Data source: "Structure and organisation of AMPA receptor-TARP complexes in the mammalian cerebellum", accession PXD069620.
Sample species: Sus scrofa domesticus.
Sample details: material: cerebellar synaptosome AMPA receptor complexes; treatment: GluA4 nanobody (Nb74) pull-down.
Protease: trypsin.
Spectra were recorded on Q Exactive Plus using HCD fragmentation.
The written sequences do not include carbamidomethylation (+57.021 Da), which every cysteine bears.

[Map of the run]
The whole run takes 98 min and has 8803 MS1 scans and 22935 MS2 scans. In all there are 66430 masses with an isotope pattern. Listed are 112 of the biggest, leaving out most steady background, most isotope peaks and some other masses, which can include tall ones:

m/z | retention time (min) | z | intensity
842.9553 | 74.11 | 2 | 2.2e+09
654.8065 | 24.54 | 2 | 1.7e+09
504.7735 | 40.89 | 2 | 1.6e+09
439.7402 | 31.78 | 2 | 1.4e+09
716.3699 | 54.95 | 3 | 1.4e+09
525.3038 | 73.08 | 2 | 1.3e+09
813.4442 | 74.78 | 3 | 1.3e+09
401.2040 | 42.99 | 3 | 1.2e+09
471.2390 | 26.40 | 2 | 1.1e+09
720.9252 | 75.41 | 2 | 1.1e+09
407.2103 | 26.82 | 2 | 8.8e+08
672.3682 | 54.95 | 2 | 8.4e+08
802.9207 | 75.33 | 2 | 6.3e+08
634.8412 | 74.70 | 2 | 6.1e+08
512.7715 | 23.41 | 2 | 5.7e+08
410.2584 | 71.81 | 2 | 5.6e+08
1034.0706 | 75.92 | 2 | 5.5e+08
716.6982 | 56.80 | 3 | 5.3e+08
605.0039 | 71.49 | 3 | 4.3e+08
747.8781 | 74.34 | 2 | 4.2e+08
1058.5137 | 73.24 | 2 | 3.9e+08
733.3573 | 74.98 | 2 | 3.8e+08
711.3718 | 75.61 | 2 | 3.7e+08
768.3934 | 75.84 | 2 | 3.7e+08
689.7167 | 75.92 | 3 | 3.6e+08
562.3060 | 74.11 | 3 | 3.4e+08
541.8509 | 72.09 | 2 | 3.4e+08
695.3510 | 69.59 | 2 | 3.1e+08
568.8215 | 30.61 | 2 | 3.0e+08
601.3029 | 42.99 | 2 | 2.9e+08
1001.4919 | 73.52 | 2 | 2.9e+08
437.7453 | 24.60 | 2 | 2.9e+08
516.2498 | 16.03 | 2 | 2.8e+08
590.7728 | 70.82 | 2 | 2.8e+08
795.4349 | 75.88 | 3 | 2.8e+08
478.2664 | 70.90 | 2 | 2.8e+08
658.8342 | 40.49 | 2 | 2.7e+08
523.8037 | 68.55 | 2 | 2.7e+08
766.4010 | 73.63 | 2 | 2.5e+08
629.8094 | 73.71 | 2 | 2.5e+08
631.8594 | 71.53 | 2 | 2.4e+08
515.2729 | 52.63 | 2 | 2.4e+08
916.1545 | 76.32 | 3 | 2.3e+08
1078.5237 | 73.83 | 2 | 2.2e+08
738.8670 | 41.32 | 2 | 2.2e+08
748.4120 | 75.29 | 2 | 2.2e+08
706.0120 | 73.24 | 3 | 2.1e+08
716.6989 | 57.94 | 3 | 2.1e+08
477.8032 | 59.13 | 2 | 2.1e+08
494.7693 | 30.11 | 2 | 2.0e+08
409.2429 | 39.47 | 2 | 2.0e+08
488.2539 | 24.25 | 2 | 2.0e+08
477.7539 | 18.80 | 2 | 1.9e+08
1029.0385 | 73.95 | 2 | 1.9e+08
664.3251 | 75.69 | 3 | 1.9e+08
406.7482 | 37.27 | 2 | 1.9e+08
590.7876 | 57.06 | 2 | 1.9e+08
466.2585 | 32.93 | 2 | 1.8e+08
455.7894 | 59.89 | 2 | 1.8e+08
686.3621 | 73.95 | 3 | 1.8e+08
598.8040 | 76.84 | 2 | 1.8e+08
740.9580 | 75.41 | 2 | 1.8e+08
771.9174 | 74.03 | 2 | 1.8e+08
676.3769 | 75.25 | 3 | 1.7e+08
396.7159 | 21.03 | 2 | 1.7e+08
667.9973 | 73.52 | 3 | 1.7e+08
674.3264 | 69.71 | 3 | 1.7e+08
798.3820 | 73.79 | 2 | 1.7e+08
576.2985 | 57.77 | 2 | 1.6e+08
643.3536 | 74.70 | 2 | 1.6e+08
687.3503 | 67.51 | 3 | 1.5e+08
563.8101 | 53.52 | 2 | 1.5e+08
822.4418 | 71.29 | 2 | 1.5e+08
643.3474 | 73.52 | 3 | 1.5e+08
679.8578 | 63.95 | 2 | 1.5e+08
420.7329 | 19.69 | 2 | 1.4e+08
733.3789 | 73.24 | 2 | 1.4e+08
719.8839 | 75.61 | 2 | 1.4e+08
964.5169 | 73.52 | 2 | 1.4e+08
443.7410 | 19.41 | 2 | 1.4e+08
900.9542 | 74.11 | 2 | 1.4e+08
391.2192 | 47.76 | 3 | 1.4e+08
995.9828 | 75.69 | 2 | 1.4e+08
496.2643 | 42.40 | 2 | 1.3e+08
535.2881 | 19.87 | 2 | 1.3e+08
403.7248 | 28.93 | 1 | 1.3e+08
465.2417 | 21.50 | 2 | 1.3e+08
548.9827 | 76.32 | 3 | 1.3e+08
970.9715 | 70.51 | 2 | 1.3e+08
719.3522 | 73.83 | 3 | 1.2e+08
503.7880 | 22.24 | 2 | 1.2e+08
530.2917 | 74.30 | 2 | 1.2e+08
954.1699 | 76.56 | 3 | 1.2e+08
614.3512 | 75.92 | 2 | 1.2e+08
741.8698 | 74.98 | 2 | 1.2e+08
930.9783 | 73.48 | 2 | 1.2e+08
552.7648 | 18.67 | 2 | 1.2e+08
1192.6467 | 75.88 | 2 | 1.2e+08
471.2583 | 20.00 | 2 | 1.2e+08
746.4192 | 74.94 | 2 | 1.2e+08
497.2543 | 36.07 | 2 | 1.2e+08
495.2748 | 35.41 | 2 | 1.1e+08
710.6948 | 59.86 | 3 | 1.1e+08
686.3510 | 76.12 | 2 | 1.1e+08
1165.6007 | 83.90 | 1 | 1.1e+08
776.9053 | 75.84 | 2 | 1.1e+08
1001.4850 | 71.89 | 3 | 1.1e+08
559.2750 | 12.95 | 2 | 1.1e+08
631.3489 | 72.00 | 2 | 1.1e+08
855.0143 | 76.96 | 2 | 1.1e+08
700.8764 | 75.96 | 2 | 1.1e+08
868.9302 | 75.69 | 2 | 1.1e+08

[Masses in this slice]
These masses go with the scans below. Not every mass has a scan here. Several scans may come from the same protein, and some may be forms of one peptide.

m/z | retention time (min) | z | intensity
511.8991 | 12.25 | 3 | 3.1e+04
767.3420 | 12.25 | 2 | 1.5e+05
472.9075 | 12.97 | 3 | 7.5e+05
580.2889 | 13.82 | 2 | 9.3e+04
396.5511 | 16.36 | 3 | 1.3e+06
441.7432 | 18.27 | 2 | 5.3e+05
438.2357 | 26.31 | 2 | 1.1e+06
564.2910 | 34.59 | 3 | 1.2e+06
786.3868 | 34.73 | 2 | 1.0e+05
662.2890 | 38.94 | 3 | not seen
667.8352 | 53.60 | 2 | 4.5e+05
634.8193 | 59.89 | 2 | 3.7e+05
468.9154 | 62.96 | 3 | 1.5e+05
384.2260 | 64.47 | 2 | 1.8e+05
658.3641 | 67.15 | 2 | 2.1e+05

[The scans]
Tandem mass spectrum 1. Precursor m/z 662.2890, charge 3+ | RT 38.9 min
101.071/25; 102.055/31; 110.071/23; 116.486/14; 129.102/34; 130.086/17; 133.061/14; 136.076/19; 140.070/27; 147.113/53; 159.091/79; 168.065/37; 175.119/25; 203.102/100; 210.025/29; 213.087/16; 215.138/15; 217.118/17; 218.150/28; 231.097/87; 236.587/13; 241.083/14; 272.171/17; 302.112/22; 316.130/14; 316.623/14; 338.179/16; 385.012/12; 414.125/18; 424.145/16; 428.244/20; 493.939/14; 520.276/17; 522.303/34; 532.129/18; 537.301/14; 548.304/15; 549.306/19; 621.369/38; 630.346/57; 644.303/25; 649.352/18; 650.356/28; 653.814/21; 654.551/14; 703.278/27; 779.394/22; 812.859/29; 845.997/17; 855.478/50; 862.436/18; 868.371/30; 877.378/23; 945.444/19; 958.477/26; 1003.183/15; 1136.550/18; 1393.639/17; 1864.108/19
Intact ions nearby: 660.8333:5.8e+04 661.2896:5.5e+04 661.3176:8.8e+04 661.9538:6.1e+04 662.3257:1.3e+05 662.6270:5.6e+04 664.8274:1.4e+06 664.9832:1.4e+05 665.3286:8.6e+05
What it could be:
1. TEENGENQHTFCYNIK picked at isotope +1 | probable
Matched peaks:
imm(Q): 101.071
imm(E): 102.055
imm(H): 110.071
y1-H2O: 129.102
y1-NH3: 130.086
imm(Y): 136.076
y1: 147.113
a2: 203.102
b2-H2O: 213.087
b2: 231.097
y4-NH3: 520.276
y4: 537.301
y13++: 812.859
y14-H2O++: 868.371
y14++: 877.378
y7: 945.444

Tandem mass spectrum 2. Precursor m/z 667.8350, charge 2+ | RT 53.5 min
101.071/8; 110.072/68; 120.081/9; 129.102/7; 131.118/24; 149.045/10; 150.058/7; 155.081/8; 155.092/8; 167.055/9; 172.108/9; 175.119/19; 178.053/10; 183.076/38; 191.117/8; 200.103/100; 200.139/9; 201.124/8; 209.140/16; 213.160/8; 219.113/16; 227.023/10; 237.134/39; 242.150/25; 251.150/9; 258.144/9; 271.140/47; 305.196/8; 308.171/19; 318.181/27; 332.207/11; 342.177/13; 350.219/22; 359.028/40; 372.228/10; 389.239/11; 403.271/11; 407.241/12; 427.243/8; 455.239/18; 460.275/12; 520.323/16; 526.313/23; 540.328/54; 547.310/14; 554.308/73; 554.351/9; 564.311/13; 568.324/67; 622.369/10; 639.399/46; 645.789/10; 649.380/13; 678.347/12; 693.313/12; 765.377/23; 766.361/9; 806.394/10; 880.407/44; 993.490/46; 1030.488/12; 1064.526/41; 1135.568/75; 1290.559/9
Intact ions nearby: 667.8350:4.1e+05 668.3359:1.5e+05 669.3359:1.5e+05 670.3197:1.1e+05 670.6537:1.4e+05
What it could be:
1. AQAALDSMSALEK | secure
Matched peaks:
imm(Q): 101.071
y1-H2O: 129.102
a2: 172.108
b2-NH3: 183.076
b2: 200.103
y2-H2O: 258.144
b3: 271.140
b4: 342.177
y3: 389.239
y4: 460.275
y5: 547.310
y6: 678.347
y7: 765.377
y8: 880.407
y9: 993.490
y10: 1064.526
y11: 1135.568

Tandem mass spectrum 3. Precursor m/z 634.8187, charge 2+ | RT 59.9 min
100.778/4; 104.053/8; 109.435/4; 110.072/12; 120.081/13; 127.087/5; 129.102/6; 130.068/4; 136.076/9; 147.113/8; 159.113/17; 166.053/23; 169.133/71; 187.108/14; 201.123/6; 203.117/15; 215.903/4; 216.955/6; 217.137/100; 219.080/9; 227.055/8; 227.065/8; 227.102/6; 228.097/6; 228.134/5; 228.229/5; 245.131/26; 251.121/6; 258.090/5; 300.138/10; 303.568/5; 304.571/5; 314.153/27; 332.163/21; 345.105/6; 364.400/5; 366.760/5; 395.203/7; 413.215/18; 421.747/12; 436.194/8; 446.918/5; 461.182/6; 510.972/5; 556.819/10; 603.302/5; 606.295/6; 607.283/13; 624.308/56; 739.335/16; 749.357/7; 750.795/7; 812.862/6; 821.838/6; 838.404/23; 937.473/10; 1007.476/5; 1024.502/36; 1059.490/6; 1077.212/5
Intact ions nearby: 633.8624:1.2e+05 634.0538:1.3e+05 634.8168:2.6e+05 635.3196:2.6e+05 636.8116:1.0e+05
What it could be:
1. IMSVVDPNHSGL | secure
Matched peaks:
imm(M): 104.053
imm(H): 110.072
internal SV-CO: 159.113
internal SV: 187.108
a2: 217.137
internal MS: 219.080
b2: 245.131
b3-H2O: 314.153
b3: 332.163
y4-H2O: 395.203
y4: 413.215
internal PNHS: 436.194
y6-H2O: 606.295
y6-NH3: 607.283
y6: 624.308
y7: 739.335
y8: 838.404
y9: 937.473
y10-NH3: 1007.476
y10: 1024.502

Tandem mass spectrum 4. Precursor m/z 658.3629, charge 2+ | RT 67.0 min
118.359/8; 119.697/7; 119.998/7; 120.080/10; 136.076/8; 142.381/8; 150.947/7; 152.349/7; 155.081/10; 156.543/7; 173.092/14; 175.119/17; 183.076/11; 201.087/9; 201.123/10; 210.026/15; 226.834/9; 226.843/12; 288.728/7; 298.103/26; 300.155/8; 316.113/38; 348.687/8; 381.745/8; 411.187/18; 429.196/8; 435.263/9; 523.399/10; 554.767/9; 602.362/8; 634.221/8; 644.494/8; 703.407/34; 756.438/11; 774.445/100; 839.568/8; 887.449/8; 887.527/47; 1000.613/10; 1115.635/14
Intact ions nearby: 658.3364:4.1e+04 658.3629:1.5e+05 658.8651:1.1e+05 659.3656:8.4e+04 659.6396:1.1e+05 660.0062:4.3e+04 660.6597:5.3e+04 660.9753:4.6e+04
What it could be:
1. EADLLATQSLVR | secure
Matched peaks:
a2: 173.092
y1: 175.119
b2-H2O: 183.076
b2: 201.087
internal SL: 201.123
b3-H2O: 298.103
internal ADL: 300.155
b3: 316.113
b4-H2O: 411.187
b4: 429.196
y8-H2O++: 435.263
y5: 602.362
y6: 703.407
y7-H2O: 756.438
y7: 774.445
y8: 887.527
y9: 1000.613
y10: 1115.635

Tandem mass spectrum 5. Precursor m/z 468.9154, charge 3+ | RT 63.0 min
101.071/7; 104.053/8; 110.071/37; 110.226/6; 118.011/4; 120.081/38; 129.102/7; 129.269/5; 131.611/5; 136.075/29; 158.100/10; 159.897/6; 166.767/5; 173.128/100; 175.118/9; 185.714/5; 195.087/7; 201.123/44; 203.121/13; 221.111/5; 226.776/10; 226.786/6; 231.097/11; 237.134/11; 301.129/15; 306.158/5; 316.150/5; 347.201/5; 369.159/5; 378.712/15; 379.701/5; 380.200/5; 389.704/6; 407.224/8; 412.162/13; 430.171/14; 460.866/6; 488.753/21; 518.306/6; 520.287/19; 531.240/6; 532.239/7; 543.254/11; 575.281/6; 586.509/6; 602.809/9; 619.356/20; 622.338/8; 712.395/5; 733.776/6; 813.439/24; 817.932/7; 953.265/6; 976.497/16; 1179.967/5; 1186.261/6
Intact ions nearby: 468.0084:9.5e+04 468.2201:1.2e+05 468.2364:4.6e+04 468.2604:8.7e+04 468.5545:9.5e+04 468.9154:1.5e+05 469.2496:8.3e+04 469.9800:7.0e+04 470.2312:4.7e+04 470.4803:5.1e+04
What it could be:
1. TVDIYGHVTLMR | secure
Matched peaks:
imm(M): 104.053
imm(H): 110.071
imm(Y): 136.075
a2: 173.128
y1: 175.118
internal GH: 195.087
b2: 201.123
internal HV: 237.134
y2: 306.158
b3: 316.150
y6++: 378.712
y7++: 407.224
y8++: 488.753
y4: 520.287
y10++: 602.809
y5: 619.356
y7: 813.439
y8: 976.497

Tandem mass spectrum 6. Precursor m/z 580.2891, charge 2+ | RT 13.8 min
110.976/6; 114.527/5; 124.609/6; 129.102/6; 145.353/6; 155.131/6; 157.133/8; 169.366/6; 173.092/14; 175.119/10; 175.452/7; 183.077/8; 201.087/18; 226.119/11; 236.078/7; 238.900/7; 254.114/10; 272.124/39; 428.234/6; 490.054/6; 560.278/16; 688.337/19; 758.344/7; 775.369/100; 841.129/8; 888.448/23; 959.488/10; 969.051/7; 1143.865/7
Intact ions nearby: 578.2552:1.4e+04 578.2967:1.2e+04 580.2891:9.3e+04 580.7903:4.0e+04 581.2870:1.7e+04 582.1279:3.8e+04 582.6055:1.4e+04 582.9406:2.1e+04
What it could be:
1. EAALSQEQQR | secure
Matched peaks:
a2: 173.092
y1: 175.119
b2-H2O: 183.077
b2: 201.087
b3-H2O: 254.114
b3: 272.124
y4: 560.278
y5: 688.337
y6-NH3: 758.344
y6: 775.369
y7: 888.448
y8: 959.488

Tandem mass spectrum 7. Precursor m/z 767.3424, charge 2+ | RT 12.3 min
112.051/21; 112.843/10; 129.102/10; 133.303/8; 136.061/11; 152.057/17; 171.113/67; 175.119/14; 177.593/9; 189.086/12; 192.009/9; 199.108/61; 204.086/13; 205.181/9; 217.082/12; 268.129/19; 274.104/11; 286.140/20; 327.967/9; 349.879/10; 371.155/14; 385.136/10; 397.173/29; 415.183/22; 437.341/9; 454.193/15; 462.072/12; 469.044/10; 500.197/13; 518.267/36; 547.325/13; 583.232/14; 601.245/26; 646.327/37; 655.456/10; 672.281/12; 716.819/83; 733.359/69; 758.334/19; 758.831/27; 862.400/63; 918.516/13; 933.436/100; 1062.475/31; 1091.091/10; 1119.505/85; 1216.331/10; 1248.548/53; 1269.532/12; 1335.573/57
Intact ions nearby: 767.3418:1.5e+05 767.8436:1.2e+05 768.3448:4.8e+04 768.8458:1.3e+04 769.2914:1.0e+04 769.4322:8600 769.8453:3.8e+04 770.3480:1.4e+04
What it could be:
1. TPSEGEAESQSQQR | secure
Matched peaks:
a2: 171.113
y1: 175.119
internal SE-CO: 189.086
b2: 199.108
internal SE: 217.082
b3-H2O: 268.129
internal SEG: 274.104
b3: 286.140
internal PSEG: 371.155
b4-H2O: 397.173
b4: 415.183
b5-H2O: 454.193
internal PSEGE: 500.197
y4: 518.267
b6-H2O: 583.232
b6: 601.245
y5: 646.327
b7: 672.281
y13++: 716.819
y6: 733.359
parent-H2O++: 758.334
parent-NH3++: 758.831
y7: 862.400
y8: 933.436
y9: 1062.475
y10: 1119.505
y11: 1248.548
y12: 1335.573

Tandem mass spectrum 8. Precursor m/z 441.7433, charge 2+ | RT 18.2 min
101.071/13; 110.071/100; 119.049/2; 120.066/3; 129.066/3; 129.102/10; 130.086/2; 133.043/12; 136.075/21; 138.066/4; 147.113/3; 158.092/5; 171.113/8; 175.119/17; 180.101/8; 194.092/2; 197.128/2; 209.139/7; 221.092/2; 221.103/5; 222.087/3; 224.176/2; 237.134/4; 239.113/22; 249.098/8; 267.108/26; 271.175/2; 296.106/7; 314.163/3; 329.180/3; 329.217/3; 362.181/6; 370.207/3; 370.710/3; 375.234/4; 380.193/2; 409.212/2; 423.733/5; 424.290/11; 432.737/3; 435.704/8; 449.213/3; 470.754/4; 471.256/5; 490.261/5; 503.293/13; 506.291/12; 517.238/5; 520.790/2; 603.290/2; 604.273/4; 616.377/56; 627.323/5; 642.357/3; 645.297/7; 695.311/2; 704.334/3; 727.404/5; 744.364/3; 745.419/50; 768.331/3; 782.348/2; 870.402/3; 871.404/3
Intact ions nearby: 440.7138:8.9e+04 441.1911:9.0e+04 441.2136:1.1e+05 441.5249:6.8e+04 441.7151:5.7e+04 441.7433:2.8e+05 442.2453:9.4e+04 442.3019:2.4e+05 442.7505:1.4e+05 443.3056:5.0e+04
What it could be:
1. HELSQLR | probable
Matched peaks:
imm(Q): 101.071
imm(H): 110.071
y1-NH3: 158.092
y1: 175.119
a2: 239.113
b2-H2O: 249.098
b2: 267.108
y2-NH3: 271.175
internal LSQ: 329.180
b3-H2O: 362.181
b3: 380.193
parent-H2O++: 432.737
b4-H2O: 449.213
y4: 503.293
y5: 616.377
y6-H2O: 727.404
y6: 745.419

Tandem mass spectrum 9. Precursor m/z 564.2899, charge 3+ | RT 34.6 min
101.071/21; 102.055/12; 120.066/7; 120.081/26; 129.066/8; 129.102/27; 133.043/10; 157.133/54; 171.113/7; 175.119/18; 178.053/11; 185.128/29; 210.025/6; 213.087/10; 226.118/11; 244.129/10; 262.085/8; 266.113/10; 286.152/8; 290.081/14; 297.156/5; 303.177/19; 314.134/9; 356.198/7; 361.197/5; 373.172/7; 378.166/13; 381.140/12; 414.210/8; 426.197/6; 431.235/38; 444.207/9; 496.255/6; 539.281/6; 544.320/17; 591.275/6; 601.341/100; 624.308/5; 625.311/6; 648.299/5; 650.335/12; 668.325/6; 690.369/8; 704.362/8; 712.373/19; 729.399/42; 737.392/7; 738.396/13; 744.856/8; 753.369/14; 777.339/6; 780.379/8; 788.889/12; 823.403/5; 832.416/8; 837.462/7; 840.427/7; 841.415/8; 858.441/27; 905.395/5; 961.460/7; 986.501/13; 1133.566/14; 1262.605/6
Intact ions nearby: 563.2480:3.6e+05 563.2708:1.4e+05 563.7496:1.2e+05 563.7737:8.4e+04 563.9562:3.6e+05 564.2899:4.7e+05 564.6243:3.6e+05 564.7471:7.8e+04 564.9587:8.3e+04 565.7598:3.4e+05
What it could be:
1. LADKEFQEQGLQQR picked at isotope +1 | secure
Matched peaks:
imm(Q): 101.071
imm(E): 102.055
imm(F): 120.081
a2: 157.133
internal GL: 171.113
y1: 175.119
b2: 185.128
internal DK: 244.129
y2-NH3: 286.152
y2: 303.177
internal DKE: 373.172
y3-NH3: 414.210
y3: 431.235
internal ADKE: 444.207
b5-H2O: 539.281
y4: 544.320
y5: 601.341
b6: 704.362
y6-NH3: 712.373
y6: 729.399
y12-NH3++: 744.856
y12++: 753.369
y13-NH3++: 780.379
y13++: 788.889
b7: 832.416
y7-H2O: 840.427
y7-NH3: 841.415
y7: 858.441
b8: 961.460
y8: 986.501
y9: 1133.566
y10: 1262.605

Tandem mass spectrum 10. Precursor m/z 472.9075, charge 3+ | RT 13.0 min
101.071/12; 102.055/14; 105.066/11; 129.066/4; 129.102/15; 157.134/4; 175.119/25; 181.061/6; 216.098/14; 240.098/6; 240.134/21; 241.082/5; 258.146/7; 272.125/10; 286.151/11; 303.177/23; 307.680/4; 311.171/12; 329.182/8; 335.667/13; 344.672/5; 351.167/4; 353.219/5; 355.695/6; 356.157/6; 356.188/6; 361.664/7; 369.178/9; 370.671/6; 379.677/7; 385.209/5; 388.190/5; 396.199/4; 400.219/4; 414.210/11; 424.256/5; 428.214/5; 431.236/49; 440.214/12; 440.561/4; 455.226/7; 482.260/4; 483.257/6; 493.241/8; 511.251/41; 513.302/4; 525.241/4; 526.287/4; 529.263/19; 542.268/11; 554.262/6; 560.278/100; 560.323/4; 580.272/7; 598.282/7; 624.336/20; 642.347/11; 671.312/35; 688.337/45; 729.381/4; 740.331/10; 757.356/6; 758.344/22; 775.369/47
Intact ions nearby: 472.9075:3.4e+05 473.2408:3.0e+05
Compared with scan 6, this peptide measures about 257.14 Da heavier. Recurring here: scan 6's y1, y4, y5 and y6. Shifted by that mass: that scan's b3 to 529.263 (b5 here).
What it could be:
1. EKEAALSQEQQR | secure
Matched peaks:
imm(Q): 101.071
a1: 102.055
y1: 175.119
internal SQ: 216.098
b2-H2O: 240.134
b2: 258.146
internal EAA: 272.125
y2-NH3: 286.151
y2: 303.177
internal KEA-H2O: 311.171
internal KEA: 329.182
y5-H2O++: 335.667
y5++: 344.672
b7-H2O++: 356.188
b3-H2O: 369.178
y6-NH3++: 379.677
internal EAAL: 385.209
y6++: 388.190
internal KEAA: 400.219
y3-NH3: 414.210
y3: 431.236
b4-H2O: 440.214
b5-H2O: 511.251
b5: 529.263
y4-H2O: 542.268
y4: 560.278
b6-H2O: 624.336
b6: 642.347
y5-NH3: 671.312
y5: 688.337
b7: 729.381
y6-H2O: 757.356
y6-NH3: 758.344
y6: 775.369

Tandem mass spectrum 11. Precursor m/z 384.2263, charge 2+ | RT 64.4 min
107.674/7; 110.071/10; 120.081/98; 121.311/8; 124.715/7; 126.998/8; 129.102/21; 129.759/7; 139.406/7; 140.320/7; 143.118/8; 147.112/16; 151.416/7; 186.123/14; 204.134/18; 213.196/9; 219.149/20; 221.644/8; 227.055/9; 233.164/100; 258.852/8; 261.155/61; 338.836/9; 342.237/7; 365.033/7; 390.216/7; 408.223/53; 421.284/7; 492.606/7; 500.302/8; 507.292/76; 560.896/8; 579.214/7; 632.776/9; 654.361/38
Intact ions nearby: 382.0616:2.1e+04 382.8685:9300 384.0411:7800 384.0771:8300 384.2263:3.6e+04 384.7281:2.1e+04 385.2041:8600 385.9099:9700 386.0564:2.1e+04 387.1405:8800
What it could be:
1. LFVFGGK | secure
Matched peaks:
imm(F): 120.081
y1-H2O: 129.102
y1: 147.112
y2-H2O: 186.123
y2: 204.134
a2: 233.164
b2: 261.155
y4: 408.223
b4: 507.292
y6: 654.361

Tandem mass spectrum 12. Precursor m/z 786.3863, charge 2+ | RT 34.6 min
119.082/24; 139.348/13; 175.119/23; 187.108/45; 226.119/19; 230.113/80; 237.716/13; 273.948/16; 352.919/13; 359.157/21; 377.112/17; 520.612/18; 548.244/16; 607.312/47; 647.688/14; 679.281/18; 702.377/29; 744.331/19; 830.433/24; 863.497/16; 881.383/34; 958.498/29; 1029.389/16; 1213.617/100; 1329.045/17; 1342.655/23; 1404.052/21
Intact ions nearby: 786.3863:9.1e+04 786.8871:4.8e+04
What it could be:
1. TQEPSAQQGEEVLR | probable
Matched peaks:
y1: 175.119
b2: 230.113
b3: 359.157
y11++: 607.312
y6: 702.377
y7: 830.433
y8: 958.498
y11: 1213.617
y12: 1342.655

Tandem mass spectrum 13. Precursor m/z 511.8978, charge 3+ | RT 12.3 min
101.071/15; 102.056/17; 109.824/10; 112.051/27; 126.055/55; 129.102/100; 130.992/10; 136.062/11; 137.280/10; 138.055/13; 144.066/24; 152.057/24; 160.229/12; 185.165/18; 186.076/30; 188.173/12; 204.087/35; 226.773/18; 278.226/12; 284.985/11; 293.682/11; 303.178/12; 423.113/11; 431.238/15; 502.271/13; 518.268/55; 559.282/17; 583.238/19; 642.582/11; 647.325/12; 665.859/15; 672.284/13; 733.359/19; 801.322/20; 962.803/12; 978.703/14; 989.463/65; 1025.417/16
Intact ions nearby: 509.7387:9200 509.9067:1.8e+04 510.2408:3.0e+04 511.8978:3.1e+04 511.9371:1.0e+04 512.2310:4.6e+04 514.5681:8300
The same neutral mass as scan 7, at another charge and at about the same time. The peaks in common include that scan's b7, y4 and y6.
What it could be:
1. TPSEGEAESQSQQR | probable
Matched peaks:
imm(Q): 101.071
imm(E): 102.056
y2: 303.178
y3: 431.238
y4: 518.268
b6-H2O: 583.238
b7: 672.284
y6: 733.359
b8: 801.322

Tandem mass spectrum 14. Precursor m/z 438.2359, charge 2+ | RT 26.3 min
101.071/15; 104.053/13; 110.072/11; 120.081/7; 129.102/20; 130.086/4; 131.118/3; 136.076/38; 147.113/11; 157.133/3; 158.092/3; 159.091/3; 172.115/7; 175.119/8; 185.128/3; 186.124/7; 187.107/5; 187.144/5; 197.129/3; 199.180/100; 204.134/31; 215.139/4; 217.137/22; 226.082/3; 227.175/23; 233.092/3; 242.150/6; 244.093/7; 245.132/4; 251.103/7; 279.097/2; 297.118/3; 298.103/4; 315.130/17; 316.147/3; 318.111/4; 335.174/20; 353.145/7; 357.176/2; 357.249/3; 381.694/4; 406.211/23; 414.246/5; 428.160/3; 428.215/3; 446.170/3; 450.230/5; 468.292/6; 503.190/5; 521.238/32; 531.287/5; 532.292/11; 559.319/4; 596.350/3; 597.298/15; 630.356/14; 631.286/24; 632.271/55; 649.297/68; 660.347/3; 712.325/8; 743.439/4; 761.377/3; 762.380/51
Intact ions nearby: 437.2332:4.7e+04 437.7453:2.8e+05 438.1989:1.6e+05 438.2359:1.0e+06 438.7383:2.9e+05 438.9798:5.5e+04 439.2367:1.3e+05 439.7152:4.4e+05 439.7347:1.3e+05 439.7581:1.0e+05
What it could be:
1. ILQDAMGK | secure
Matched peaks:
imm(Q): 101.071
imm(M): 104.053
y1-H2O: 129.102
y1-NH3: 130.086
y1: 147.113
y2-H2O: 186.124
y2-NH3: 187.107
a2: 199.180
y2: 204.134
b2: 227.175
internal LQ: 242.150
internal QD: 244.093
internal QDA: 315.130
y6-H2O++: 316.147
internal DAM: 318.111
y3: 335.174
internal LQD: 357.176
y7++: 381.694
y4: 406.211
internal LQDA: 428.215
internal QDAM: 446.170
y5: 521.238
y6-H2O: 631.286
y6-NH3: 632.271
y6: 649.297
b7-NH3: 712.325
y7: 762.380

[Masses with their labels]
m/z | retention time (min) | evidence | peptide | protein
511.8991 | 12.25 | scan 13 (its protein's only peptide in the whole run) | TPSEGEAESQSQQR | VARS2 (rests on one peptide)
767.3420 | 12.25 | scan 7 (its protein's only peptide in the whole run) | TPSEGEAESQSQQR | VARS2 (rests on one peptide)
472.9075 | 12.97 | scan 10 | EKEAALSQEQQR | HIP1R
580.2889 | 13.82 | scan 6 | EAALSQEQQR | HIP1R
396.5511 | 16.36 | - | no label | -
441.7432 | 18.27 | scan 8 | HELSQLR | HIP1R
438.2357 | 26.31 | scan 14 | ILQDAMGK | HIP1R
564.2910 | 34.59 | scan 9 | LADKEFQEQGLQQR picked at isotope +1 | HIP1R
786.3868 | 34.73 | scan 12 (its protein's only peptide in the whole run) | TQEPSAQQGEEVLR | PLD3 (rests on one peptide)
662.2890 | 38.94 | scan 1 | TEENGENQHTFCYNIK picked at isotope +1 | KBTBD3
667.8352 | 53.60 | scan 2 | AQAALDSMSALEK | HIP1R
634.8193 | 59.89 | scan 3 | IMSVVDPNHSGL | ACTN4
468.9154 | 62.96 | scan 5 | TVDIYGHVTLMR | PTPRD
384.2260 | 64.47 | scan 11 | LFVFGGK | KBTBD3
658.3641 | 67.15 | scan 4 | EADLLATQSLVR | HIP1R

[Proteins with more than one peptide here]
- Scans 1 and 11: 2 peptides of Kelch repeat and BTB domain containing 3 (KBTBD3, A0A8D0JZ83). These scans cover residues 298-313 and 401-407 of its 607 residues.
- Scans 2, 4, 6, 8, 9, 10 and 14: 7 peptides of Huntingtin-interacting protein 1-related protein (HIP1R, A0A4X1UGG6). These scans cover residues 414-420, 567-590, 602-615, 634-641 and 661-673 of its 1068 residues.